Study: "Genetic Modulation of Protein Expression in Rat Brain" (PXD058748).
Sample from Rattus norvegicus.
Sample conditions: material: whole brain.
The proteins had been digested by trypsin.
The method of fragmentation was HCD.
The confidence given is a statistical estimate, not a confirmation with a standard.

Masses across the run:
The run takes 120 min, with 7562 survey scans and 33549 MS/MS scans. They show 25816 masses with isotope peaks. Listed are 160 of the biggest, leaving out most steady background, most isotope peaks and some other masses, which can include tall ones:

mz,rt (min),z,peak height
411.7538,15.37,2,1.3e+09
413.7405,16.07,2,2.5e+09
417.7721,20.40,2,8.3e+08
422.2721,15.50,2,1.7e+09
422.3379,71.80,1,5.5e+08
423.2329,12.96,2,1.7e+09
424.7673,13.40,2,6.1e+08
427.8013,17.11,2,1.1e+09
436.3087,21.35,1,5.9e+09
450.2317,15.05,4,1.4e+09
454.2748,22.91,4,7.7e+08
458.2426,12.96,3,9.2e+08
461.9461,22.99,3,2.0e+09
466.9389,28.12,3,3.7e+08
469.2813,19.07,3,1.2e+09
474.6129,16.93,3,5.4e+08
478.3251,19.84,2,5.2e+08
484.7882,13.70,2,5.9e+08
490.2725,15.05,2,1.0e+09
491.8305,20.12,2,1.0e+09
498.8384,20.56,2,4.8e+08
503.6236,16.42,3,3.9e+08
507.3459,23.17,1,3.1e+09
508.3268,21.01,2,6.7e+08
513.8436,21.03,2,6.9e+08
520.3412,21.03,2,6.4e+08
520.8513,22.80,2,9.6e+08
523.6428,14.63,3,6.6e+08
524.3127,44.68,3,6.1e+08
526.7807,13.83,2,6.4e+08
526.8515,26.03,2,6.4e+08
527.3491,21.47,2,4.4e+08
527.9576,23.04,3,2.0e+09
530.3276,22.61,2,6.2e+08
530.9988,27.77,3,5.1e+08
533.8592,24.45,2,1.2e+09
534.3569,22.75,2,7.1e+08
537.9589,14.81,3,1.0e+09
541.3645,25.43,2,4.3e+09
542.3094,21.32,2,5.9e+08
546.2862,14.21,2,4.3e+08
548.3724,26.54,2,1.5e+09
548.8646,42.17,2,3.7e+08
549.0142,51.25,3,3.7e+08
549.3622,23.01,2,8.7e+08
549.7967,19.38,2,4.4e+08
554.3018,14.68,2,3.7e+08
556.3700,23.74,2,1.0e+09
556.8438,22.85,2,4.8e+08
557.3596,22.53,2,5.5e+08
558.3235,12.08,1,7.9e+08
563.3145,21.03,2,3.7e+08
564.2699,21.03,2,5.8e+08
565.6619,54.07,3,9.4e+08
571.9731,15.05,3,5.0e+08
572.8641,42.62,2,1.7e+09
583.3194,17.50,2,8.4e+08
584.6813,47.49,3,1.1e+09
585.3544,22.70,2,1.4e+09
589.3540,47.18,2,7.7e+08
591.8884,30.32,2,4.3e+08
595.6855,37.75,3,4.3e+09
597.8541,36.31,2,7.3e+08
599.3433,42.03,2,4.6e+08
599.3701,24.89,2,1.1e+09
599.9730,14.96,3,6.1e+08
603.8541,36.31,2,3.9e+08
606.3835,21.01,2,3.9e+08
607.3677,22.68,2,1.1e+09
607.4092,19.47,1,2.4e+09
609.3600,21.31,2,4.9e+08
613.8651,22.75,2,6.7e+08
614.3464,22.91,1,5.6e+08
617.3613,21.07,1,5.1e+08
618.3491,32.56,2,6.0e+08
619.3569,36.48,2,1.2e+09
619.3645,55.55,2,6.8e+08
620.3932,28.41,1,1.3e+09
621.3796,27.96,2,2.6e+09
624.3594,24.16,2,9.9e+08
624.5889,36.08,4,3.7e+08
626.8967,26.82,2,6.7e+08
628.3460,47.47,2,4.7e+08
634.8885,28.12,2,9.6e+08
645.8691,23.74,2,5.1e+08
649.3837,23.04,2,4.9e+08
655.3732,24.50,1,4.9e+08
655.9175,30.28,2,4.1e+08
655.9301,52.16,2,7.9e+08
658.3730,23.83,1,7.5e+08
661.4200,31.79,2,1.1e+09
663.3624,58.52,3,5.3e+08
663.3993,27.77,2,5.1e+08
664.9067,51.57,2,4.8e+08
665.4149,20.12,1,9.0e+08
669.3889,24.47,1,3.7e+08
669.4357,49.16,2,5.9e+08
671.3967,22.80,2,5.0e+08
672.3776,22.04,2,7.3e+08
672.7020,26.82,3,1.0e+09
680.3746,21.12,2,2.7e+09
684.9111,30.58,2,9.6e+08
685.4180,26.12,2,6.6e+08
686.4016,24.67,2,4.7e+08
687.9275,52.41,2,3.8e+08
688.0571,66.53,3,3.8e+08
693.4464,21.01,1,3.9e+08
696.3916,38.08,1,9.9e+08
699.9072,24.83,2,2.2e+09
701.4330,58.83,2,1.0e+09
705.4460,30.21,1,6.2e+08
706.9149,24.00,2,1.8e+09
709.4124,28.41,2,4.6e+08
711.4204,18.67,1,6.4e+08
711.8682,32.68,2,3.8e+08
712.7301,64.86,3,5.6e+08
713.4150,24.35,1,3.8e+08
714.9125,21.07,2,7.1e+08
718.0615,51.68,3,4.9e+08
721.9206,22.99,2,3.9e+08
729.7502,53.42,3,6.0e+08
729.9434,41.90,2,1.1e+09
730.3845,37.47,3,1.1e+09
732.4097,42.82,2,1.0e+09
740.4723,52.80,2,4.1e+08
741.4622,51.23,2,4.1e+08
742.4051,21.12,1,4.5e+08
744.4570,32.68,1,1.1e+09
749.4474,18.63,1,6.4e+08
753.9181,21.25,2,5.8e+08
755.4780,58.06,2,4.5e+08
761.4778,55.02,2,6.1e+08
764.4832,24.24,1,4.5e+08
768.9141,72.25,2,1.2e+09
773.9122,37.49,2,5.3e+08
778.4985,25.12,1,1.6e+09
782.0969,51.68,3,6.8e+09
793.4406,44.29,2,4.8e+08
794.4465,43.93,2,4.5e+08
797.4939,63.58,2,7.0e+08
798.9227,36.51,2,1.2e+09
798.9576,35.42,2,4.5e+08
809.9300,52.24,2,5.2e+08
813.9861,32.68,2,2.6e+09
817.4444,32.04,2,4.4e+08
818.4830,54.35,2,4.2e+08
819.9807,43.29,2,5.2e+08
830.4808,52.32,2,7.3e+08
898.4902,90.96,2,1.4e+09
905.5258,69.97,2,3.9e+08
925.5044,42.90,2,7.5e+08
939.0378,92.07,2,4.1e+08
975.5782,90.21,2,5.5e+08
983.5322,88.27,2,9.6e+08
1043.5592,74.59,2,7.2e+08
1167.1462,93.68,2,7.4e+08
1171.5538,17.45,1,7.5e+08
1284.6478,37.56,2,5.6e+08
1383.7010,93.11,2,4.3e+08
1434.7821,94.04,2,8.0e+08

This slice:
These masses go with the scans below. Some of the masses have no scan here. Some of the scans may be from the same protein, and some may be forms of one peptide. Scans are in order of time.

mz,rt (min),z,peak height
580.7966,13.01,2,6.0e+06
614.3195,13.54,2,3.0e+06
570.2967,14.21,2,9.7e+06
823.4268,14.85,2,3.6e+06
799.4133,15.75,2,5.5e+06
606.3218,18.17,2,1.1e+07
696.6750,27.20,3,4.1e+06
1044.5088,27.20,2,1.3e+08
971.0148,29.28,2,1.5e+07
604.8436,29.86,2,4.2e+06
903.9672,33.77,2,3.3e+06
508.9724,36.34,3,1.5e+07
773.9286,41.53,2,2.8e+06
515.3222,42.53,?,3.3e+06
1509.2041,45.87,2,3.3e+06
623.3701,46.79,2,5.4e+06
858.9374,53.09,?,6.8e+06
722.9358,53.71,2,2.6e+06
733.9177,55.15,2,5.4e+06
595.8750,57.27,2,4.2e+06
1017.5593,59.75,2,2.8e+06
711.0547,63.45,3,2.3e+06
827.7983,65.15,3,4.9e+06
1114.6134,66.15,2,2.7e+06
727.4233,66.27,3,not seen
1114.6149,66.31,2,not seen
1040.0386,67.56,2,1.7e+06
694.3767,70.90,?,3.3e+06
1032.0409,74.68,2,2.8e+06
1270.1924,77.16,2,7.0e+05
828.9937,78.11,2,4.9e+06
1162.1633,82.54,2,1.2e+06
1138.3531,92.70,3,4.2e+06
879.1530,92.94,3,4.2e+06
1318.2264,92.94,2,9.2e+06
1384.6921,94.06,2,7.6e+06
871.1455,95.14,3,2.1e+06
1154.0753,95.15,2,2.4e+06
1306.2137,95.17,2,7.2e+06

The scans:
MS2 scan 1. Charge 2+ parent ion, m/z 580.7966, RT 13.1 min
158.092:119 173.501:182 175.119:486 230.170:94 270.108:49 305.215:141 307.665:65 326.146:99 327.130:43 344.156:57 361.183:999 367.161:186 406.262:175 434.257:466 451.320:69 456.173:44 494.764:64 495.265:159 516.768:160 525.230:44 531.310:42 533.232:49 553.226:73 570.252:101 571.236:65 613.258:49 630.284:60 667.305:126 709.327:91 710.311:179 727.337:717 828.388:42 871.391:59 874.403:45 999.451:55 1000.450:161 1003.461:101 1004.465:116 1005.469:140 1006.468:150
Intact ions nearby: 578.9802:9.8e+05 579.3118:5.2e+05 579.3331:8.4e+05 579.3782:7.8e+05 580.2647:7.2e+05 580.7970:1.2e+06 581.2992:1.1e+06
Ions assigned: 158.092 [y1-NH3], 175.119 [y1], 270.108 [int(PGD)], 305.215 [whole tag], 327.130 [int(PGDG)], 344.156 [y3-NH3], 361.183 [y3], 367.161 [int(PPGD)], 406.262 [a1], 434.257 [b1], 456.173 [int(PGDGE)], 531.310 [b2], 533.232 [y5], 553.226 [int(PPGDGE)], 613.258 [y6-NH3], 630.284 [y6], 709.327 [y7-H2O], 710.311 [y7-NH3], 727.337 [y7]
Top candidate: (+304.21)-EPPGDGER
Confidence in the match: confident, 99%
Source protein: Immunoglobulin-like domain containing receptor 2 (Ildr2, D3ZGJ1)

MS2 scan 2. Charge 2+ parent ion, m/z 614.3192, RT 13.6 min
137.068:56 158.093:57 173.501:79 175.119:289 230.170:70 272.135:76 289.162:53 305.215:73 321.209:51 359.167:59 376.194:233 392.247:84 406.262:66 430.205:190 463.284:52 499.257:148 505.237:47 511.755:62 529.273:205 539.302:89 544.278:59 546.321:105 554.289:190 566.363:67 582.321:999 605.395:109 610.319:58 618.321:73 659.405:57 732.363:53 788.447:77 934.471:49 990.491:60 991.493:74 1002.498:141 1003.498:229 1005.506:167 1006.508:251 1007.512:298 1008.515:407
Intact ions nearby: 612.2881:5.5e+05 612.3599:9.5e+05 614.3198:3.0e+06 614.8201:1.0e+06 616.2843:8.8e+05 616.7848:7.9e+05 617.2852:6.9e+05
Ions assigned: 158.093 [y1-NH3], 175.119 [y1], 272.135 [y2-NH3], 289.162 [y2], 305.215 [whole tag], 359.167 [y3-NH3], 376.194 [y3], 406.262 [b1], 463.284 [b2], 505.237 [y4], 546.321 [b3-CH4SO], 582.321 [a3], 610.319 [b3], 618.321 [y5], 659.405 [b4-CH4SO], 788.447 [b5-CH4SO]
Top candidate: (+304.21)-TGM(+15.99)IESNR
Confidence in the match: confident, 99%
Source protein: Disks large homolog 3 (Dlg3, Q62936)

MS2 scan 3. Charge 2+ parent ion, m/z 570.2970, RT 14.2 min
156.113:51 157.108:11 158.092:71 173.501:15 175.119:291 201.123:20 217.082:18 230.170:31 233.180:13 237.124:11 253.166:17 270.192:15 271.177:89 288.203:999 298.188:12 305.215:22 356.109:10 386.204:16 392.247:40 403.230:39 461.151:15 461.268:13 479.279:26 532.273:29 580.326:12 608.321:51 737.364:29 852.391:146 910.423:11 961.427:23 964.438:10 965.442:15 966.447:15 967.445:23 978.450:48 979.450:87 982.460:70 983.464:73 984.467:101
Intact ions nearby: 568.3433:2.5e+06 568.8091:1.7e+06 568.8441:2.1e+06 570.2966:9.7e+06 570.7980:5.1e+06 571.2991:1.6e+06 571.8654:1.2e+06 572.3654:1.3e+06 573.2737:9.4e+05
Ions assigned: 157.108 [y1-H2O], 158.092 [y1-NH3], 175.119 [y1], 217.082 [int(SE)], 270.192 [y2-H2O], 271.177 [y2-NH3], 288.203 [y2], 305.215 [whole tag], 386.204 [y3-NH3], 392.247 [b1], 403.230 [y3], 461.151 [int(SEED)], 461.268 [b2-H2O], 479.279 [b2], 532.273 [y4], 580.326 [a3], 608.321 [b3], 737.364 [b4], 852.391 [b5]
Top candidate: (+304.21)-SSEEDLR
Confidence in the match: confident, 99%
Source protein: MAP kinase-activating death domain protein (Madd, O08873)

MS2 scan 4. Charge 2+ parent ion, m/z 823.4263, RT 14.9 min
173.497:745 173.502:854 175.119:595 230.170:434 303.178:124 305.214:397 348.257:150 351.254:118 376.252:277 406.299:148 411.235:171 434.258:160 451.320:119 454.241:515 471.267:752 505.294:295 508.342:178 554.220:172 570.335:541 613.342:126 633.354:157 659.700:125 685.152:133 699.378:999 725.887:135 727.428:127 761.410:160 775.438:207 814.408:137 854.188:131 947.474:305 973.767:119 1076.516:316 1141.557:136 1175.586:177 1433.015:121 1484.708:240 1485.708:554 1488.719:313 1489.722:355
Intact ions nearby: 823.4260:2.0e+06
Ions assigned: 175.119 [y1], 303.178 [y2], 305.214 [whole tag], 348.257 [a1], 376.252 [b1], 454.241 [y4-NH3], 471.267 [y4], 505.294 [b2], 570.335 [y5], 633.354 [b3], 699.378 [y6], 761.410 [b4], 814.408 [y7], 947.474 [b6], 1076.516 [b7], 1141.557 [y10], 1175.586 [b8]
Top candidate: (+304.21)-AEQQADEVPAQR
Confidence in the match: confident, 99%
Source protein: RCG35099, isoform CRA_a (rCG_35099, A6HGF7)

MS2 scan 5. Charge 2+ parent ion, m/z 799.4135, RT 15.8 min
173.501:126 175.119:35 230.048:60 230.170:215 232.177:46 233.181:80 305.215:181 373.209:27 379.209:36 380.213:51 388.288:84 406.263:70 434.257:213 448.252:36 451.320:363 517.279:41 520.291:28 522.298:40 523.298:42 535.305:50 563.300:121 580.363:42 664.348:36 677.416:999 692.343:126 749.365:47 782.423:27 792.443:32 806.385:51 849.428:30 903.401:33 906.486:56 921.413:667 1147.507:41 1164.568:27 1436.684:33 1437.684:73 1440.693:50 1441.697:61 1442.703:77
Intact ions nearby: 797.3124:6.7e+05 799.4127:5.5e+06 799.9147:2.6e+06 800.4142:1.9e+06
Ions assigned: 305.215 [whole tag], 406.263 [a1], 434.257 [b1], 451.320 [y1], 535.305 [a2], 563.300 [b2], 580.363 [y2], 664.348 [a3], 677.416 [y3], 692.343 [b3], 749.365 [b4], 792.443 [y4], 806.385 [b5], 903.401 [b6-H2O], 906.486 [y6], 921.413 [b6], 1147.507 [b8], 1164.568 [y8]
Top candidate: (+304.21)-EEEGGDPEK(+304.21)
Confidence in the match: confident, 99%
Source protein: Phospholipid-transporting ATPase ABCA3 (Abca3, A0A0G2K1Q8)

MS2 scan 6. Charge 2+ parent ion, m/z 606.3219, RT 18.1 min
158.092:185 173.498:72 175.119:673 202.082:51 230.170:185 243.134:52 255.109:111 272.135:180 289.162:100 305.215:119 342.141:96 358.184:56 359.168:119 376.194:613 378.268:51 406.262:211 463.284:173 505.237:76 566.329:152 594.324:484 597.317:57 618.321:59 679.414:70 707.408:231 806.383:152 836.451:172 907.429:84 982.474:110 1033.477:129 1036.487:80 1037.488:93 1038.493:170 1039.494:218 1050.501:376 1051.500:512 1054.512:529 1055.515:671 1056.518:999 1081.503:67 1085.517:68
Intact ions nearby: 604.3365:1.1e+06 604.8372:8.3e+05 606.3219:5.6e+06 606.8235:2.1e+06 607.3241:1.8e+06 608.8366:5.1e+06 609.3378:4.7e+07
Relative to scan 2, this peptide measures about 15.99 Da lighter. Shared peaks include that scan's b1, b2, y1, y2, y3, y4 and y5. Shifted by that mass: that scan's b3 to 594.324.
Ions assigned: 158.092 [y1-NH3], 175.119 [y1], 202.082 [int(SN)], 243.134 [int(IE)], 272.135 [y2-NH3], 289.162 [y2], 305.215 [whole tag], 358.184 [y3-H2O], 359.168 [y3-NH3], 376.194 [y3], 378.268 [a1], 406.262 [b1], 463.284 [b2], 505.237 [y4], 566.329 [a3], 594.324 [b3], 597.317 [parent-H2O^2+], 618.321 [y5], 679.414 [a4], 707.408 [b4], 806.383 [y7], 836.451 [b5]
Top candidate: (+304.21)-TGMIESNR
Confidence in the match: confident, 99%
Source protein: Disks large homolog 3 (Dlg3, Q62936)

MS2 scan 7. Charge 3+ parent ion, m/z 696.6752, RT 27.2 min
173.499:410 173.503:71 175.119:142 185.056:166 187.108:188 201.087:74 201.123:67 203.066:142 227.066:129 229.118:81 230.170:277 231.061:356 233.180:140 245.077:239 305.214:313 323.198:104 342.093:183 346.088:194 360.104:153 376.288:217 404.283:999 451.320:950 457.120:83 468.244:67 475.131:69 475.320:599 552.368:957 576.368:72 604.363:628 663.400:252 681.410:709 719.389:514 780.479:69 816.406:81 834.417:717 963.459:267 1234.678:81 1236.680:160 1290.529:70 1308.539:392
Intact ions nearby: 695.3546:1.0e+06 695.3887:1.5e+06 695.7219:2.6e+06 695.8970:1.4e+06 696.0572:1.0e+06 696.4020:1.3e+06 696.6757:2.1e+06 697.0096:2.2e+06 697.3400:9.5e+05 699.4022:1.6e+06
Ions assigned: 201.087 [int(AE)], 201.123 [int(VE-CO)], 203.066 [int(DD-CO)], 227.066 [int(ED-H2O)], 229.118 [int(VE)], 231.061 [int(DD)], 245.077 [int(ED)], 305.214 [whole tag], 342.093 [int(EDD-H2O)], 346.088 [int(DDD)], 360.104 [int(EDD)], 376.288 [a1], 404.283 [b1], 451.320 [y1], 475.131 [int(DDED)], 475.320 [b2], 552.368 [y2], 576.368 [a3], 604.363 [b3], 663.400 [y3-H2O], 681.410 [y3], 719.389 [b4], 780.479 [y4], 816.406 [b5-H2O], 834.417 [b5], 963.459 [b6], 1290.529 [b9-H2O], 1308.539 [b9]
Top candidate: (+304.21)-VAEDDEDDDVETK(+304.21)
Confidence in the match: confident, 99%
Source protein: Prothymosin alpha (Ptma, P06302)

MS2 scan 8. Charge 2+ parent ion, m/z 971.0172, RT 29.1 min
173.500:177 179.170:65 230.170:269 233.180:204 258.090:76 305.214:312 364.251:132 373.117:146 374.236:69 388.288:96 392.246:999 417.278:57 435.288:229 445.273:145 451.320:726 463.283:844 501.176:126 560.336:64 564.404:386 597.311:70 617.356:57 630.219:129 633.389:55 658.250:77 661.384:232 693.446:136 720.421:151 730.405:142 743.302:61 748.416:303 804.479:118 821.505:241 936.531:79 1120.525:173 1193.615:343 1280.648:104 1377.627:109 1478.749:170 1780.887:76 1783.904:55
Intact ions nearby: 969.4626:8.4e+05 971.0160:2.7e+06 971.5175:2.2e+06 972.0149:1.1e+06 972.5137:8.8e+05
Ions assigned: 258.090 [int(PC(+57.02))], 305.214 [whole tag], 364.251 [a1], 373.117 [int(PC(+57.02)D)], 392.246 [b1], 435.288 [a2], 445.273 [b2-H2O], 451.320 [y1], 463.283 [b2], 501.176 [int(PC(+57.02)DQ)], 560.336 [b3], 564.404 [y2], 597.311 [y7^2+], 630.219 [int(PC(+57.02)DQE)], 633.389 [a4], 658.250 [int(PTSPC(+57.02)D)], 661.384 [b4], 693.446 [y3], 720.421 [a5], 730.405 [b5-H2O], 743.302 [int(PC(+57.02)DQEL)], 748.416 [b5], 804.479 [y4-NH3], 821.505 [y4], 936.531 [y5], 1120.525 [b8], 1193.615 [y7], 1280.648 [y8], 1377.627 [b10], 1478.749 [y10]
Top candidate: (+304.21)-SAPTSPC(+57.02)DQELK(+304.21)
Confidence in the match: confident, 99%
Source protein: Protein kinase C epsilon type (Prkce, P09216)

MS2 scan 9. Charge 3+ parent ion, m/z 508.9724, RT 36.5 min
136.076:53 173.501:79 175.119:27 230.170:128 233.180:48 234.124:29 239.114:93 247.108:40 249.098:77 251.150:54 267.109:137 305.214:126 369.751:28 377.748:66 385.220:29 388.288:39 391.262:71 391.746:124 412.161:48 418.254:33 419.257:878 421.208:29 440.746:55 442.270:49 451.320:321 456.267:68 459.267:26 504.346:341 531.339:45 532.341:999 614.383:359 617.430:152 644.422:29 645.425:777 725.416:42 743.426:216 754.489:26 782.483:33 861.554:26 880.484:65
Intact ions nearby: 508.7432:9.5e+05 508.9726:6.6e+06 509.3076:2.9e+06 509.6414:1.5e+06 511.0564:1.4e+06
Ions assigned: 136.076 [immonium Y], 239.114 [int(HE-CO)], 249.098 [int(HE-H2O)], 251.150 [int(LH)], 267.109 [int(HE)], 305.214 [whole tag], 391.262 [a1], 391.746 [b4^2+], 419.257 [b1], 440.746 [y4^2+], 451.320 [y1], 456.267 [b5^2+], 504.346 [a2], 532.341 [b2], 614.383 [y2], 617.430 [a3], 645.425 [b3], 725.416 [y3-H2O], 743.426 [y3], 754.489 [a4], 782.483 [b4], 880.484 [y4]
Top candidate: (+304.21)-NLLHEYK(+304.21)
Confidence in the match: confident, 99%
Source protein: Calmin (Clmn, A0A8I5ZQ75)

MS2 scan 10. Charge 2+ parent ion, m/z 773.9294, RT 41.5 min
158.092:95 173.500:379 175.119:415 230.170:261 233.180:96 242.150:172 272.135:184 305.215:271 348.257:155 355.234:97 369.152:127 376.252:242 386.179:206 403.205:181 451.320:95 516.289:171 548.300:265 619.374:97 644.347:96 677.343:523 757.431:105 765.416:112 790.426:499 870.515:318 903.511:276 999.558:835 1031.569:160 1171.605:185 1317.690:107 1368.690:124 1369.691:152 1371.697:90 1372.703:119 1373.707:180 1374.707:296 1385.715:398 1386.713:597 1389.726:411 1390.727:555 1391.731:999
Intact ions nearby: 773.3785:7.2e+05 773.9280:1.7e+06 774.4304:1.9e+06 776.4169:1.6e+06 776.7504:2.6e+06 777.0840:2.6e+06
Ions assigned: 158.092 [y1-NH3], 175.119 [y1], 242.150 [int(LQ)], 272.135 [y2-NH3], 305.215 [whole tag], 348.257 [a1], 355.234 [int(ILQ)], 376.252 [b1], 386.179 [y3-NH3], 403.205 [y3], 516.289 [y4], 548.300 [b3], 644.347 [y5], 677.343 [b4], 757.431 [y6], 765.416 [parent-NH3^2+], 790.426 [b5], 870.515 [y7], 903.511 [b6], 999.558 [y8], 1031.569 [b7], 1171.605 [y10]
Top candidate: (+304.21)-AGDEILQINNR
Confidence in the match: confident, 99%
Source protein: TIAM Rac1 associated GEF 1 (Tiam1, A0ABK0LCY7)

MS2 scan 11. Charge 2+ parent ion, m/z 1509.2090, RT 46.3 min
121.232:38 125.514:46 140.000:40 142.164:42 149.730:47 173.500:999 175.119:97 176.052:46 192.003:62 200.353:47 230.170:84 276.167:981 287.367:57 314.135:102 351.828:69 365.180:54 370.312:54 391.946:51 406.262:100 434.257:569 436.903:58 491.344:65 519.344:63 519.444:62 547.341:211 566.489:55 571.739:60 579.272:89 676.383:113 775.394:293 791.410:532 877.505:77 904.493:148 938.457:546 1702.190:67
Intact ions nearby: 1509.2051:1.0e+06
Ions assigned: 175.119 [y1], 276.167 [y2], 314.135 [int(SPE)], 406.262 [a1], 434.257 [b1], 519.344 [a2], 547.341 [b2], 579.272 [y5], 676.383 [b3], 775.394 [y7], 791.410 [b4], 904.493 [b5], 938.457 [y8]
Top candidate: (+304.21)-EIEDLSQSQSPESETDYPVSTDTR
Confidence in the match: probable, 90%
Source protein: Neurobeachin (Nbea, A0A8I6AP41)

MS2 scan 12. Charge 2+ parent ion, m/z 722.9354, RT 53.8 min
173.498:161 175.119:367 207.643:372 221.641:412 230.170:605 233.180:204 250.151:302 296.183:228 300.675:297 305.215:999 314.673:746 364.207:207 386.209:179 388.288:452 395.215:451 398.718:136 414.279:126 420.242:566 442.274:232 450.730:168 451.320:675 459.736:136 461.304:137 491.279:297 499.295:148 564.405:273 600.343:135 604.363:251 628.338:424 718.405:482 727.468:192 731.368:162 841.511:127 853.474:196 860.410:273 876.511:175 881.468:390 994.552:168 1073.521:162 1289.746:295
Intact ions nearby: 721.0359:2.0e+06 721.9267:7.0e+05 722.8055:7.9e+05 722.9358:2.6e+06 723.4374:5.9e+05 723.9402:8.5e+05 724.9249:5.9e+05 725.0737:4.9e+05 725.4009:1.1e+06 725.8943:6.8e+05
Ions assigned: 305.215 [whole tag], 420.242 [b1], 451.320 [y1], 491.279 [b2], 564.405 [y2], 604.363 [b3], 718.405 [b4], 727.468 [y3], 841.511 [y4], 853.474 [a5], 881.468 [b5], 994.552 [b6]
Top candidate: (+304.21)-DALNYLK(+304.21)
Confidence in the match: confident, 99%
Source protein: RNA helicase (Rig1, A0A8I6GKW7)

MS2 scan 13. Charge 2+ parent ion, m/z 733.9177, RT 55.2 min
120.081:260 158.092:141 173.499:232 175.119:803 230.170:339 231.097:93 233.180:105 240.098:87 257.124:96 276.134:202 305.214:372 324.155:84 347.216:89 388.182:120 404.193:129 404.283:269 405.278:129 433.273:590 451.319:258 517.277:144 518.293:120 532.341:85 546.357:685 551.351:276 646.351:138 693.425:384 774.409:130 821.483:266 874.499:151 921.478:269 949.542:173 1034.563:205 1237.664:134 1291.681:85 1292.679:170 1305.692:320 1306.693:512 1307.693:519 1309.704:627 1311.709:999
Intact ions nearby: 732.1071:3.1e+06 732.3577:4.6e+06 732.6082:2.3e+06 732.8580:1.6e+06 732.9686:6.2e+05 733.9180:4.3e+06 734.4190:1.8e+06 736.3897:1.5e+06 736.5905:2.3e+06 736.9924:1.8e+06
Ions assigned: 120.081 [immonium F], 158.092 [y1-NH3], 175.119 [y1], 231.097 [int(TE)], 257.124 [int(QQ)], 276.134 [int(FQ)], 305.214 [whole tag], 388.182 [y3-NH3], 404.193 [int(FQQ)], 405.278 [a1], 433.273 [b1], 517.277 [int(IFQQ)], 518.293 [y4], 546.357 [b2], 646.351 [y5], 693.425 [b3], 774.409 [y6], 821.483 [b4], 921.478 [y7], 949.542 [b5], 1034.563 [y8]
Top candidate: (+304.21)-QIFQQLTER
Confidence in the match: confident, 99%
Source protein: Tectonin beta-propeller repeat-containing protein 1 (Tecpr1, Q3ZBA0)

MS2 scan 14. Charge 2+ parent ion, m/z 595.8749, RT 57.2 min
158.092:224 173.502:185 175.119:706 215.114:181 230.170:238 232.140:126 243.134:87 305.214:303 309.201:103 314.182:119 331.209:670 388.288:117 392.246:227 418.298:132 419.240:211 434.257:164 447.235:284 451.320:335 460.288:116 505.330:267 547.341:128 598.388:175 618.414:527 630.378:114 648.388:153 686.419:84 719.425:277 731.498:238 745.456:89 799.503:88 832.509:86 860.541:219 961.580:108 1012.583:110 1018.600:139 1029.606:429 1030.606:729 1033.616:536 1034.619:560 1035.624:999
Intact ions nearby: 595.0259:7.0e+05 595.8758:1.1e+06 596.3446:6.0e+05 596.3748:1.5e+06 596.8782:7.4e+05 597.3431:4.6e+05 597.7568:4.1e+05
Ions assigned: 158.092 [y1-NH3], 175.119 [y1], 215.114 [y2-NH3], 232.140 [y2], 305.214 [whole tag], 314.182 [y3-NH3], 331.209 [y3], 392.246 [b1], 505.330 [b2], 618.414 [b3], 686.419 [y6], 731.498 [b4], 799.503 [y7], 860.541 [b5]
Top candidate: (+304.21)-SLLLEVGR
Confidence in the match: confident, 99%
Source protein: Mitochondrial S-adenosylmethionine carrier protein (Slc25a26, A0A8I6AAR8)

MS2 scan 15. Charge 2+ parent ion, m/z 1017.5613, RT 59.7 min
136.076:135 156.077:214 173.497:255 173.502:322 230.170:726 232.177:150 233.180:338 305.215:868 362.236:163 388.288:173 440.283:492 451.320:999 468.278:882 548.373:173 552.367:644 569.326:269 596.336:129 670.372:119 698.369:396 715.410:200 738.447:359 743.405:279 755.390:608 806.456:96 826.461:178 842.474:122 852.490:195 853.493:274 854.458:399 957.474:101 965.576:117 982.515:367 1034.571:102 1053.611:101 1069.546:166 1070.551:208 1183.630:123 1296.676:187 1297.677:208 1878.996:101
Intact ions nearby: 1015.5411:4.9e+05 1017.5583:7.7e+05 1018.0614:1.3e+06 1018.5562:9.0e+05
Ions assigned: 136.076 [immonium Y], 305.215 [whole tag], 440.283 [a1], 451.320 [y1], 468.278 [b1], 552.367 [y2], 569.326 [b2], 670.372 [a3], 698.369 [b3], 738.447 [y3], 755.390 [b4], 826.461 [a5], 852.490 [y4], 854.458 [b5], 965.576 [y5], 982.515 [b6], 1069.546 [b7], 1070.551 [b7 isotope], 1296.676 [b9], 1297.677 [b9 isotope]
Top candidate: (+304.21)-YTEGVQSLNWTK(+304.21)
Confidence in the match: confident, 99%
Source protein: FACT complex subunit (Supt16h, D4A4J0)

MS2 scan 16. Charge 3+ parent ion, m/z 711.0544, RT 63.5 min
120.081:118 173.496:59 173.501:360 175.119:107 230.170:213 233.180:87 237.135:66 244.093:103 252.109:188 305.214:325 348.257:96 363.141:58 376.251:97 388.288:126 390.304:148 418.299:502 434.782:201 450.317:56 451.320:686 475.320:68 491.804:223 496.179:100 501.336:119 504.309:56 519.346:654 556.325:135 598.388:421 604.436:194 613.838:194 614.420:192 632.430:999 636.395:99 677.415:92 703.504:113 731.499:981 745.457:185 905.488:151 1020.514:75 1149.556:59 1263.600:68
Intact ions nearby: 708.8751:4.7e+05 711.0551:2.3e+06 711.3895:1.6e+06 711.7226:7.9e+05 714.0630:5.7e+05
Ions assigned: 120.081 [immonium F], 237.135 [int(VH)], 244.093 [int(NE)], 252.109 [int(HN)], 305.214 [whole tag], 390.304 [a1], 418.299 [b1], 434.782 [b5^2+], 451.320 [y1], 491.804 [b6^2+], 496.179 [int(HNED)], 501.336 [b2-H2O], 519.346 [b2], 556.325 [b7^2+], 598.388 [y2], 604.436 [a3], 613.838 [b8^2+], 614.420 [b3-H2O], 632.430 [b3], 703.504 [a4], 731.499 [b4], 745.457 [y3], 905.488 [y4], 1020.514 [y5], 1149.556 [y6], 1263.600 [y7]
Top candidate: (+304.21)-ITIVHNEDC(+57.02)FFK(+304.21)
Confidence in the match: confident, 99%
Source protein: Follistatin-like 5 (Fstl5, A0A096MK67)

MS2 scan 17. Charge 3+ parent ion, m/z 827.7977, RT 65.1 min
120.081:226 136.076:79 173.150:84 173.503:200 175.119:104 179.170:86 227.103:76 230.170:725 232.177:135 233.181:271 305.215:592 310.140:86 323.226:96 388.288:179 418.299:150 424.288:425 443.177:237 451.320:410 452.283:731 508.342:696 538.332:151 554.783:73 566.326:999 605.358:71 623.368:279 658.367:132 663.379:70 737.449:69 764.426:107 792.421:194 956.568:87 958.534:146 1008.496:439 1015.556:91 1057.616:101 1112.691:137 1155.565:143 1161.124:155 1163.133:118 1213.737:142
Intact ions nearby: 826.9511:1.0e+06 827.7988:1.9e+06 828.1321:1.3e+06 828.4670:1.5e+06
Ions assigned: 120.081 [immonium F], 227.103 [int(PE)], 305.215 [whole tag], 424.288 [a1], 443.177 [int(PETD)], 451.320 [y1], 452.283 [b1], 508.342 [y2], 538.332 [a2], 566.326 [b2], 605.358 [y3-H2O], 623.368 [y3], 663.379 [b3], 737.449 [y8^2+], 764.426 [a4], 792.421 [b4], 958.534 [y12^2+], 1008.496 [b6], 1015.556 [y13^2+], 1112.691 [y5], 1155.565 [b7], 1213.737 [y6]
Top candidate: (+304.21)-FNPETDFLTGK(+304.21)DGK(+304.21)
Confidence in the match: confident, 99%
Source protein: Aconitate hydratase, mitochondrial (Aco2, Q9ER34)

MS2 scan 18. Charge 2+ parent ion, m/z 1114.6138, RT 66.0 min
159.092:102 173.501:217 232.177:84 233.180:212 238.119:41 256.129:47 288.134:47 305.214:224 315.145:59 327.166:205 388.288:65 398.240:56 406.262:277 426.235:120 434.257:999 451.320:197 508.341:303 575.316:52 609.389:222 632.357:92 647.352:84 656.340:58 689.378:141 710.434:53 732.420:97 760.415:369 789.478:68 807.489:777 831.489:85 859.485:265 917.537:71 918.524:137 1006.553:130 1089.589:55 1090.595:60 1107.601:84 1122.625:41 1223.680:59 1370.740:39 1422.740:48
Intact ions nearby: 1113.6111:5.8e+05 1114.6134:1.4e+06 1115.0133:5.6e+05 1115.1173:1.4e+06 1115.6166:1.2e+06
Ions assigned: 159.092 [immonium W], 238.119 [int(PTG-H2O)], 256.129 [int(PTG)], 288.134 [int(TW)], 305.214 [whole tag], 315.145 [int(WQ)], 327.166 [int(QPT)], 406.262 [a1], 426.235 [int(PTGAV)], 434.257 [b1], 451.320 [y1], 508.341 [y2], 609.389 [y3], 632.357 [b3], 689.378 [b4], 710.434 [y4], 732.420 [a5], 760.415 [b5], 789.478 [y5-H2O], 807.489 [y5], 831.489 [a6], 859.485 [b6], 917.537 [y6-H2O], 918.524 [y6-NH3], 1006.553 [b7], 1089.589 [b8-H2O], 1090.595 [b8-H2O isotope], 1107.601 [b8]
Top candidate: (+304.21)-EPTGAVFTWQPTTGK(+304.21)
Confidence in the match: confident, 99%
Source protein: Immunoglobulin heavy constant epsilon (ENSRNOG00000063638, A0A8I5ZMX9)

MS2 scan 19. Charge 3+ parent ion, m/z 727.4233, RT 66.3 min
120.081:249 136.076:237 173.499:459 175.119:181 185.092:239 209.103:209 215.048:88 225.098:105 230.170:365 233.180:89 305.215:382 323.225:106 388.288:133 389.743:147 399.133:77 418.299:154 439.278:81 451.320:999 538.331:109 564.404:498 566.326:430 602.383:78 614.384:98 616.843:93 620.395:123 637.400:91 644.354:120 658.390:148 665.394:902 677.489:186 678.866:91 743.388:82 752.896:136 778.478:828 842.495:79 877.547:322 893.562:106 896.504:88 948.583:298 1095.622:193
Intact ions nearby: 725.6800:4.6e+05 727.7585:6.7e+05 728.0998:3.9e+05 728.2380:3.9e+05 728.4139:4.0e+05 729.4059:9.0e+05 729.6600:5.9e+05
Ions assigned: 120.081 [immonium F], 209.103 [int(AH)], 225.098 [int(HS)], 305.215 [whole tag], 451.320 [y1], 538.331 [a3], 564.404 [y2], 566.326 [b3], 616.843 [y8^2+], 637.400 [a4], 644.354 [b10^2+], 665.394 [b4], 677.489 [y3], 678.866 [b11-H2O^2+], 743.388 [b12-H2O^2+], 778.478 [b5], 877.547 [b6], 893.562 [y5], 948.583 [b7], 1095.622 [y7]
Top candidate: (+304.21)-GGFVLVAHSDSEILK(+304.21)
Confidence in the match: confident, 99%
Source protein: Junctophilin (Jph3, D3ZWH2)

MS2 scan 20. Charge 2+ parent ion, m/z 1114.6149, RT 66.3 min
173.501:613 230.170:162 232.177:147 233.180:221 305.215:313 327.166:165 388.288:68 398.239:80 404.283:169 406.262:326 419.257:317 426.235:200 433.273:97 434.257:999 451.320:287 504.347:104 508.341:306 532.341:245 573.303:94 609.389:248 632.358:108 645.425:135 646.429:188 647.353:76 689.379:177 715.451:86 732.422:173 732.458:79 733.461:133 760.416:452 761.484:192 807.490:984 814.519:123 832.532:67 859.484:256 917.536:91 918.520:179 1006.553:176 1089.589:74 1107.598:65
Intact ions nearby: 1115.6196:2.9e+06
Same precursor as scan 18 and at about the same time. Shared peaks include that scan's b5, b6, b7, b8, y1, y2, y3 and y5.
Ions assigned: 305.215 [whole tag], 327.166 [int(QPT)], 406.262 [a1], 426.235 [int(PTGAV)], 434.257 [b1], 451.320 [y1], 508.341 [y2], 573.303 [int(PTGAVF)], 609.389 [y3], 632.358 [b3], 689.379 [b4], 732.422 [a5], 760.416 [b5], 807.490 [y5], 859.484 [b6], 917.536 [y6-H2O], 918.520 [y6-NH3], 1006.553 [b7], 1089.589 [b8-H2O], 1107.598 [b8]
Top candidate: (+304.21)-EPTGAVFTWQPTTGK(+304.21)
Confidence in the match: confident, 99%
Source protein: Immunoglobulin heavy constant epsilon (ENSRNOG00000063638, A0A8I5ZMX9)

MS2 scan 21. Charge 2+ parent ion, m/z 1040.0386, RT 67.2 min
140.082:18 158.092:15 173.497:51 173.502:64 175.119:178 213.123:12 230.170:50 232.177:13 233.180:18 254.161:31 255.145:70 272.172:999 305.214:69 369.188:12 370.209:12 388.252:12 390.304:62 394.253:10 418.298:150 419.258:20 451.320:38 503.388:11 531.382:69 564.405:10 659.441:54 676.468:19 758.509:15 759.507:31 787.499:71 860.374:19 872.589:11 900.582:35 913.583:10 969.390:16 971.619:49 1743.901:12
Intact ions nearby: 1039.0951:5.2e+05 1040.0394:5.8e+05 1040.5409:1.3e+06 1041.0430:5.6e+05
Ions assigned: 158.092 [y1-NH3], 175.119 [y1], 254.161 [y2-H2O], 255.145 [y2-NH3], 272.172 [y2], 305.214 [whole tag], 369.188 [y3-H2O], 370.209 [int(LQQ)], 390.304 [a1], 418.298 [b1], 503.388 [a2], 531.382 [b2], 659.441 [b3], 759.507 [a4], 787.499 [b4], 860.374 [y8], 872.589 [a5], 900.582 [b5], 971.619 [b6], 1743.901 [b14-CH4SO]
Top candidate: (+304.21)-LLQQLAM(+15.99)TGTEEGDPR
Confidence in the match: confident, 99%
Source protein: GTPase activating protein and VPS9 domains 1 (Gapvd1, A0A8I5Y674)

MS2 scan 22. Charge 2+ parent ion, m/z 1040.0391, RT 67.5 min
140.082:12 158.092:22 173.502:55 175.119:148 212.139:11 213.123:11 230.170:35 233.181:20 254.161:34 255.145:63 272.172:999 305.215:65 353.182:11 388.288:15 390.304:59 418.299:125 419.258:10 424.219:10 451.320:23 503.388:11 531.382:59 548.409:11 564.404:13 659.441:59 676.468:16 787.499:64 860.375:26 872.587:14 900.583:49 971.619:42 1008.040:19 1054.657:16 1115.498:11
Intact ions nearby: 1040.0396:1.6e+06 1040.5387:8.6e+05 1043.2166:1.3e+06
The same precursor as scan 21 and at about the same time. Recurring here: that scan's b2, b3, b4, b5, b6, y1, y2 and y8.
Ions assigned: 158.092 [y1-NH3], 175.119 [y1], 254.161 [y2-H2O], 255.145 [y2-NH3], 272.172 [y2], 305.215 [whole tag], 390.304 [a1], 418.299 [b1], 503.388 [a2], 531.382 [b2], 659.441 [b3], 787.499 [b4], 860.375 [y8], 872.587 [a5], 900.583 [b5], 971.619 [b6], 1008.040 [parent-CH4SO^2+], 1054.657 [b7-CH4SO], 1115.498 [y11-CH4SO]
Top candidate: (+304.21)-LLQQLAM(+15.99)TGTEEGDPR
Confidence in the match: confident, 99%
Source protein: GTPase activating protein and VPS9 domains 1 (Gapvd1, A0A8I5Y674)

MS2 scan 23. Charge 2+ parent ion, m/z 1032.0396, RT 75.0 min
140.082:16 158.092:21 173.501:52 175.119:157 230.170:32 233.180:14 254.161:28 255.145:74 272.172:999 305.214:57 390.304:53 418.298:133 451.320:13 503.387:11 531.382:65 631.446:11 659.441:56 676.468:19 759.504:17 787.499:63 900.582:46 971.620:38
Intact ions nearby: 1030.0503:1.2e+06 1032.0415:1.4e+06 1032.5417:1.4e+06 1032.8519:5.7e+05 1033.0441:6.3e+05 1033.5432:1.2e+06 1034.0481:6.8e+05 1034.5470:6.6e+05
Relative to scan 21, the neutral mass is about 16.00 Da lighter. The peaks in common include that scan's b1, b2, b3, b4, b5, b6, y1 and y2.
Ions assigned: 158.092 [y1-NH3], 175.119 [y1], 254.161 [y2-H2O], 255.145 [y2-NH3], 272.172 [y2], 305.214 [whole tag], 390.304 [a1], 418.298 [b1], 503.387 [a2], 531.382 [b2], 631.446 [a3], 659.441 [b3], 759.504 [a4], 787.499 [b4], 900.582 [b5], 971.620 [b6]
Top candidate: (+304.21)-LLQQLAMTGTEEGDPR
Confidence in the match: confident, 99%
Source protein: GTPase activating protein and VPS9 domains 1 (Gapvd1, A0A8I5Y674)

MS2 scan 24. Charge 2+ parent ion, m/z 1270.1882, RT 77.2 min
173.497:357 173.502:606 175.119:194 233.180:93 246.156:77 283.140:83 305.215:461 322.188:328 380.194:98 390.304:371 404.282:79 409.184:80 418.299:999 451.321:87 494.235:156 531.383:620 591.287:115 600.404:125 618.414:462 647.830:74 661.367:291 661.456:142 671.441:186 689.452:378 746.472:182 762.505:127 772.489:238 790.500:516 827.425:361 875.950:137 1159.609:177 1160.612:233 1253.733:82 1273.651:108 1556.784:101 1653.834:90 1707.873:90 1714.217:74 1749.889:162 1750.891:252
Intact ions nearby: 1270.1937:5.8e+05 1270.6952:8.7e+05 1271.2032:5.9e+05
Ions assigned: 175.119 [y1], 283.140 [int(PGQ)], 305.215 [whole tag], 322.188 [y2], 380.194 [int(PPGQ)], 390.304 [a1], 418.299 [b1], 494.235 [int(PPGQN)], 531.383 [b2], 591.287 [int(PPPGQN)], 600.404 [b3-H2O], 618.414 [b3], 661.367 [y5], 661.456 [a4], 671.441 [b4-H2O], 689.452 [b4], 762.505 [a5], 772.489 [b5-H2O], 790.500 [b5], 1159.609 [y10], 1160.612 [y10 isotope], 1273.651 [y11], 1749.889 [y16], 1750.891 [y16 isotope]
Top candidate: (+304.21)-LLSATPPPGQNPTSNVPLEFR
Confidence in the match: probable, 90%
Source protein: Neutrophilic granule protein (Predicted) (Ngp, A6I3E3)

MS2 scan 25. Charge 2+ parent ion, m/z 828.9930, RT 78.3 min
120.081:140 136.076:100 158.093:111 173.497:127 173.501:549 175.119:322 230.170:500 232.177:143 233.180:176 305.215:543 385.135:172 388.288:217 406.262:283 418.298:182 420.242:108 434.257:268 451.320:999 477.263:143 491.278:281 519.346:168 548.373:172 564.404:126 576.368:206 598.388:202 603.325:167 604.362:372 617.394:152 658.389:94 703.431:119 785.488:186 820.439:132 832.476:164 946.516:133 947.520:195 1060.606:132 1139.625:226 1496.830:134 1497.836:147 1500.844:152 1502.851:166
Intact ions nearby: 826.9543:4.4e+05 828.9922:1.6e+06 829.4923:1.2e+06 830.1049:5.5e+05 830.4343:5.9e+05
Ions assigned: 120.081 [immonium F], 305.215 [whole tag], 406.262 [a1], 434.257 [b1], 451.320 [y1], 491.278 [b2], 576.368 [a3], 598.388 [y2], 604.362 [b3], 703.431 [b4], 832.476 [b5], 946.516 [b6]
Top candidate: (+304.21)-EGIVENLFK(+304.21)
Confidence in the match: confident, 99%
Source protein: DDB1 and CUL4 associated factor 1 (Dcaf1, A0ABK0LL35)

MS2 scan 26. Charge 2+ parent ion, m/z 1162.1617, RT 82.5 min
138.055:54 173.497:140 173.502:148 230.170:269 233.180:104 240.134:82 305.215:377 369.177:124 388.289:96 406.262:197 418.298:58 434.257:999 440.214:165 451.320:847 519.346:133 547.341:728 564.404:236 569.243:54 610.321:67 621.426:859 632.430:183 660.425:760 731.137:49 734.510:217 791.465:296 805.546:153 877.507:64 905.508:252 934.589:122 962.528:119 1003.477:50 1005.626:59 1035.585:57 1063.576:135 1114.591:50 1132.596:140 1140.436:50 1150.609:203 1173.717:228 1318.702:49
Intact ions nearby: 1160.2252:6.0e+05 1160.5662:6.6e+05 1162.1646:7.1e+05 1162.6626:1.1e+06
Ions assigned: 240.134 [int(PAA)], 305.215 [whole tag], 369.177 [int(PAAE)], 406.262 [a1], 434.257 [b1], 440.214 [int(PAAEA)], 451.320 [y1], 519.346 [a2], 547.341 [b2], 564.404 [y2], 621.426 [y3], 632.430 [a3], 660.425 [b3], 734.510 [y4], 791.465 [b4], 805.546 [y5], 905.508 [b5], 934.589 [y6], 962.528 [b6], 1005.626 [y7], 1035.585 [a7], 1063.576 [b7], 1132.596 [b8-H2O], 1150.609 [b8], 1173.717 [y9], 1318.702 [b10]
Top candidate: (+304.21)-ELLMNGTSPAAEAIGLK(+304.21)
Confidence in the match: confident, 99%
Source protein: Double-stranded RNA-binding protein Staufen homolog 2 (Stau2, Q68SB1)

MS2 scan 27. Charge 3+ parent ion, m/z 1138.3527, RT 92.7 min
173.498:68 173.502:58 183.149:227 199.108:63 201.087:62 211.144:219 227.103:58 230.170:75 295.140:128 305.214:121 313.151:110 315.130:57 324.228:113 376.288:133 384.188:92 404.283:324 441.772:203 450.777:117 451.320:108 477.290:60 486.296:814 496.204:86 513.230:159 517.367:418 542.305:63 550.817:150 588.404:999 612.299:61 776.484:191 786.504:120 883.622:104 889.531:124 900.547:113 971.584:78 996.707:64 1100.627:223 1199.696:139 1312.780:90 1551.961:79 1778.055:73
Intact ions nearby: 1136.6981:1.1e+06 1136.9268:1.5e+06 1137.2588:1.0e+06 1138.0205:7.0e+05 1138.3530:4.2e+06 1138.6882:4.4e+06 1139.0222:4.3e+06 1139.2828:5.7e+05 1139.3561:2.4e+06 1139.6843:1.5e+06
Ions assigned: 183.149 [int(LP-CO)], 199.108 [int(PT)], 201.087 [int(AE)], 211.144 [int(LP)], 227.103 [int(PE)], 295.140 [int(PTN-H2O)], 305.214 [whole tag], 313.151 [int(PTN)], 315.130 [int(NAE)], 324.228 [int(LPI)], 376.288 [a1], 384.188 [int(APTN)], 404.283 [b1], 451.320 [y1], 513.230 [int(PTNAE)], 517.367 [b2], 588.404 [b3], 612.299 [int(PTNAEV)], 776.484 [y8^2+], 786.504 [b5], 883.622 [y2], 889.531 [y10^2+], 900.547 [b6], 971.584 [b7], 996.707 [y3], 1100.627 [b8], 1199.696 [b9], 1312.780 [b10], 1551.961 [y8], 1778.055 [y10]
Top candidate: (+304.21)-VIAPTNAEVLPILPEPESLELK(+304.21)K(+304.21)
Confidence in the match: confident, 99%
Source protein: MAP kinase-activating death domain protein (Madd, O08873)

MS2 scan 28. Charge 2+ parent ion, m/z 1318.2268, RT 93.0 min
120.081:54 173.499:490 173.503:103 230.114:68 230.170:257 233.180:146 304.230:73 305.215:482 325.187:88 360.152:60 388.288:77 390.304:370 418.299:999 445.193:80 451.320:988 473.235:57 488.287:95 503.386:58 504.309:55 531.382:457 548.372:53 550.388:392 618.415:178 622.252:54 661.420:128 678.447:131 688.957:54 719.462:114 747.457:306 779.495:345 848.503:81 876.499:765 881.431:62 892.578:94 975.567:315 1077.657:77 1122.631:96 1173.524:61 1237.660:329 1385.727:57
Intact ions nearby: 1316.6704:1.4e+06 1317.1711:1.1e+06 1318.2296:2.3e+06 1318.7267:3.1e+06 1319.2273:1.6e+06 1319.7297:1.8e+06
Ions assigned: 120.081 [immonium F], 230.114 [int(TQ)], 305.215 [whole tag], 360.152 [int(SSGQ)], 390.304 [a1], 418.299 [b1], 445.193 [int(SEEV)], 451.320 [y1], 503.386 [a2], 531.382 [b2], 550.388 [y2], 618.415 [b3], 661.420 [y3-NH3], 678.447 [y3], 719.462 [a4], 747.457 [b4], 779.495 [y4], 848.503 [a5], 876.499 [b5], 892.578 [y5], 975.567 [b6], 1077.657 [y7], 1122.631 [b7], 1237.660 [b8]
Top candidate: (+304.21)-LLSEEVFDFSSGQITQVK(+304.21)
Confidence in the match: confident, 99%
Source protein: Exportin-1 (Xpo1, Q80U96)

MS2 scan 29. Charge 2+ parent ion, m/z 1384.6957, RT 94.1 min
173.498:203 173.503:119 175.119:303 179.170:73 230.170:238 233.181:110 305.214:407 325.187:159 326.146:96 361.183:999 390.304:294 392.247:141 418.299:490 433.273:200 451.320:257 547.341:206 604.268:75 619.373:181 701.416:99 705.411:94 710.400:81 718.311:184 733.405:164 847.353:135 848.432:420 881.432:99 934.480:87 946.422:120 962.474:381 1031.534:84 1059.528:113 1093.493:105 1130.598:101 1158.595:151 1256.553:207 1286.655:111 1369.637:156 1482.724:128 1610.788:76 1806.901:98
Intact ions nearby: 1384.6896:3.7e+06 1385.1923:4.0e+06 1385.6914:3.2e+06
Ions assigned: 175.119 [y1], 305.214 [whole tag], 325.187 [int(PVQ)], 361.183 [y3], 390.304 [a1], 418.299 [b1], 547.341 [b2], 604.268 [y5], 705.411 [a4], 718.311 [y6], 733.405 [b4], 847.353 [y7], 848.432 [b5], 934.480 [a6], 946.422 [y8], 962.474 [b6], 1031.534 [a7], 1059.528 [b7], 1093.493 [y9], 1130.598 [a8], 1158.595 [b8], 1256.553 [y10], 1286.655 [b9], 1369.637 [y11], 1482.724 [y12], 1610.788 [y13], 1806.901 [y15]
Top candidate: (+304.21)-LEGEDNPVQLIYFVENQDGER
Confidence in the match: probable, 90%
Source protein: KIAA1549 homolog (Kiaa1549, D3Z9D0)

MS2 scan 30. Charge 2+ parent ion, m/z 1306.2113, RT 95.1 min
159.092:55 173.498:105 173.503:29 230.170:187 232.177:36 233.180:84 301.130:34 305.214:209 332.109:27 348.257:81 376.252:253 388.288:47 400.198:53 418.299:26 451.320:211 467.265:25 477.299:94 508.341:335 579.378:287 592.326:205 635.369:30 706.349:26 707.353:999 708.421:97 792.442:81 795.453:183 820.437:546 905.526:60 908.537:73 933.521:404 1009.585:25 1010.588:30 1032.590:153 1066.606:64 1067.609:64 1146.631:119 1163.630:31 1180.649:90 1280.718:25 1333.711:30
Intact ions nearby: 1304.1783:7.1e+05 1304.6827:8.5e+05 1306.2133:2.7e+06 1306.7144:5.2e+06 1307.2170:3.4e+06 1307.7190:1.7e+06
Ions assigned: 159.092 [immonium W], 301.130 [int(NW)], 305.214 [whole tag], 332.109 [int(TDD)], 348.257 [a1], 376.252 [b1], 400.198 [int(VNW)], 451.320 [y1], 477.299 [b2], 508.341 [y2], 579.378 [y3], 592.326 [b3], 707.353 [b4], 708.421 [y4], 792.442 [a5], 795.453 [y5], 820.437 [b5], 905.526 [a6], 908.537 [y6], 933.521 [b6], 1009.585 [y7], 1010.588 [y7 isotope], 1032.590 [b7], 1066.606 [y8], 1067.609 [y8 isotope], 1146.631 [b8], 1163.630 [y9-NH3], 1180.649 [y9]
Top candidate: (+304.21)-ATDDIIVNWVNGTLSEAGK(+304.21)
Confidence in the match: confident, 99%
Source protein: Plastin-3 (Pls3, Q63598)

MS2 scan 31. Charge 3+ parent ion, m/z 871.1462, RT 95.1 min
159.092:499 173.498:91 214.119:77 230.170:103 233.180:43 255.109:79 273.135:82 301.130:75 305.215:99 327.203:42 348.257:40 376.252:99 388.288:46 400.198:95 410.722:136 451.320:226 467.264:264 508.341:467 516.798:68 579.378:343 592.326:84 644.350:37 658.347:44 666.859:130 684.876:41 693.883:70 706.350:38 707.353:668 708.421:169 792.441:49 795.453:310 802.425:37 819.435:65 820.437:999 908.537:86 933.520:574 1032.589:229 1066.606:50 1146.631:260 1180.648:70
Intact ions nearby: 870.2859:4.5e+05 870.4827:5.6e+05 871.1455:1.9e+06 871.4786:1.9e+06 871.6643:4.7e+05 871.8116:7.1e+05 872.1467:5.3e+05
The same neutral mass as scan 30, at another charge and at about the same time. Recurring here: that scan's y1, y2, y3, y4, y5, y6, y8 and y9.
Ions assigned: 159.092 [immonium W], 214.119 [int(VN)], 273.135 [int(NW-CO)], 301.130 [int(NW)], 305.215 [whole tag], 327.203 [int(IVN)], 348.257 [a1], 376.252 [b1], 400.198 [int(VNW)], 451.320 [y1], 508.341 [y2], 579.378 [y3], 592.326 [b3], 707.353 [b4], 708.421 [y4], 792.441 [a5], 795.453 [y5], 802.425 [b5-H2O], 820.437 [b5], 908.537 [y6], 933.520 [b6], 1032.589 [b7], 1066.606 [y8], 1146.631 [b8], 1180.648 [y9]
Top candidate: (+304.21)-ATDDIIVNWVNGTLSEAGK(+304.21)
Confidence in the match: confident, 99%
Source protein: Plastin-3 (Pls3, Q63598)

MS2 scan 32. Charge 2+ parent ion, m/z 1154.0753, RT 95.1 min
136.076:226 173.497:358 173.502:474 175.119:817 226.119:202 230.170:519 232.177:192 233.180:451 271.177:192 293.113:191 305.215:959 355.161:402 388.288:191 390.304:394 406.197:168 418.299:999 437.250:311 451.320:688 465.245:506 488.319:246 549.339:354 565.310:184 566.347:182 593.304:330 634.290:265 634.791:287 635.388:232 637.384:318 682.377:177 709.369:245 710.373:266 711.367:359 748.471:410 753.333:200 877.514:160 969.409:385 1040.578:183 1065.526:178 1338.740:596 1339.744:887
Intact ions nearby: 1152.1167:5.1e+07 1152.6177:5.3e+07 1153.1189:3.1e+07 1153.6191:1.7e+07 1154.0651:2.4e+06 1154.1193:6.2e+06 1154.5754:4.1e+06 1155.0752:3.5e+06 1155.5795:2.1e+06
Ions assigned: 136.076 [immonium Y], 175.119 [y1], 271.177 [y2-NH3], 305.215 [whole tag], 406.197 [int(IYE)], 437.250 [a1], 465.245 [b1], 488.319 [y4], 565.310 [a2], 593.304 [b2], 635.388 [y5], 748.471 [y6], 753.333 [b3], 877.514 [y7], 969.409 [b5], 1040.578 [y8], 1338.740 [y11], 1339.744 [y11 isotope]
Top candidate: (+304.21)-C(+57.02)QC(+57.02)TDGQIYEIFSLIR
Confidence in the match: confident, 99%
Source protein: Dihydropyrimidinase-related protein 4 (Dpysl4, Q62951)

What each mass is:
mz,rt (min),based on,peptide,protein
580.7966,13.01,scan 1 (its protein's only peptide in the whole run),(+304.21)-EPPGDGER,Ildr2 (rests on one peptide)
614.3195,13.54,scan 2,(+304.21)-TGM(+15.99)IESNR,Dlg3
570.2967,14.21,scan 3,(+304.21)-SSEEDLR,Madd
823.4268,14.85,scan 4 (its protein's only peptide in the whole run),(+304.21)-AEQQADEVPAQR,"RCG35099, isoform CRA_a (A6HGF7) (rests on one peptide)"
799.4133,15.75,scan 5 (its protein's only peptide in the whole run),(+304.21)-EEEGGDPEK(+304.21),Abca3 (rests on one peptide)
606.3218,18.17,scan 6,(+304.21)-TGMIESNR,Dlg3
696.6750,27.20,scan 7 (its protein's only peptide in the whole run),(+304.21)-VAEDDEDDDVETK(+304.21),Ptma (rests on one peptide)
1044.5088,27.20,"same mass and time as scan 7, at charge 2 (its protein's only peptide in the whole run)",(+304.21)-VAEDDEDDDVETK(+304.21),Ptma (rests on one peptide)
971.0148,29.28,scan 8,(+304.21)-SAPTSPC(+57.02)DQELK(+304.21),Prkce
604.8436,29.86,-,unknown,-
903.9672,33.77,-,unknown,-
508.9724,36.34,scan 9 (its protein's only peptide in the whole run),(+304.21)-NLLHEYK(+304.21),Clmn (rests on one peptide)
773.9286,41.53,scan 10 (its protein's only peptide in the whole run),(+304.21)-AGDEILQINNR,Tiam1 (rests on one peptide)
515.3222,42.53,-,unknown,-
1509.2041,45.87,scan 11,(+304.21)-EIEDLSQSQSPESETDYPVSTDTR,Nbea
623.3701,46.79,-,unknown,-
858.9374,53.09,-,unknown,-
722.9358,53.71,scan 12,(+304.21)-DALNYLK(+304.21),Rig1
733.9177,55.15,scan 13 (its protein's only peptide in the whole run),(+304.21)-QIFQQLTER,Tecpr1 (rests on one peptide)
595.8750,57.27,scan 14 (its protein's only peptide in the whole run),(+304.21)-SLLLEVGR,Slc25a26 (rests on one peptide)
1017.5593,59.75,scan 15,(+304.21)-YTEGVQSLNWTK(+304.21),Supt16h
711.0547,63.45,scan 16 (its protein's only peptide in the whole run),(+304.21)-ITIVHNEDC(+57.02)FFK(+304.21),Fstl5 (rests on one peptide)
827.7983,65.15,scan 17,(+304.21)-FNPETDFLTGK(+304.21)DGK(+304.21),Aco2
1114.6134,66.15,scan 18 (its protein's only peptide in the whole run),(+304.21)-EPTGAVFTWQPTTGK(+304.21),Immunoglobulin heavy constant epsilon (A0A8I5ZMX9) (rests on one peptide)
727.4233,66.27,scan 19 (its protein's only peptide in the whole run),(+304.21)-GGFVLVAHSDSEILK(+304.21),Jph3 (rests on one peptide)
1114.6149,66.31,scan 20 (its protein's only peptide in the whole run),(+304.21)-EPTGAVFTWQPTTGK(+304.21),Immunoglobulin heavy constant epsilon (A0A8I5ZMX9) (rests on one peptide)
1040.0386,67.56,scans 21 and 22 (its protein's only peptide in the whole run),(+304.21)-LLQQLAM(+15.99)TGTEEGDPR,Gapvd1 (rests on one peptide)
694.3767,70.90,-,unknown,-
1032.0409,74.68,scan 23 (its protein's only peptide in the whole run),(+304.21)-LLQQLAMTGTEEGDPR,Gapvd1 (rests on one peptide)
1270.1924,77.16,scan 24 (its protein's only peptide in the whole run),(+304.21)-LLSATPPPGQNPTSNVPLEFR,Ngp (rests on one peptide)
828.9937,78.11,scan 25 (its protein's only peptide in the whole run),(+304.21)-EGIVENLFK(+304.21),Dcaf1 (rests on one peptide)
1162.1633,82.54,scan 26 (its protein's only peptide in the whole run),(+304.21)-ELLMNGTSPAAEAIGLK(+304.21),Stau2 (rests on one peptide)
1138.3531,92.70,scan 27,(+304.21)-VIAPTNAEVLPILPEPESLELK(+304.21)K(+304.21),Madd
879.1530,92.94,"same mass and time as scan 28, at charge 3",(+304.21)-LLSEEVFDFSSGQITQVK(+304.21),Xpo1
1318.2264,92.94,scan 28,(+304.21)-LLSEEVFDFSSGQITQVK(+304.21),Xpo1
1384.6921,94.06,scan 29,(+304.21)-LEGEDNPVQLIYFVENQDGER,KIAA1549 homolog (D3Z9D0)
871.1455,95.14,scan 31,(+304.21)-ATDDIIVNWVNGTLSEAGK(+304.21),Pls3
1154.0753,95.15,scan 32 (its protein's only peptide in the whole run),(+304.21)-C(+57.02)QC(+57.02)TDGQIYEIFSLIR,Dpysl4 (rests on one peptide)
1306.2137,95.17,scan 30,(+304.21)-ATDDIIVNWVNGTLSEAGK(+304.21),Pls3

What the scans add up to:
- Scans 3 and 27: 2 peptides of MAP kinase-activating death domain protein (Madd, O08873). These scans cover residues 403-425 and 1588-1594 of its 1602 residues.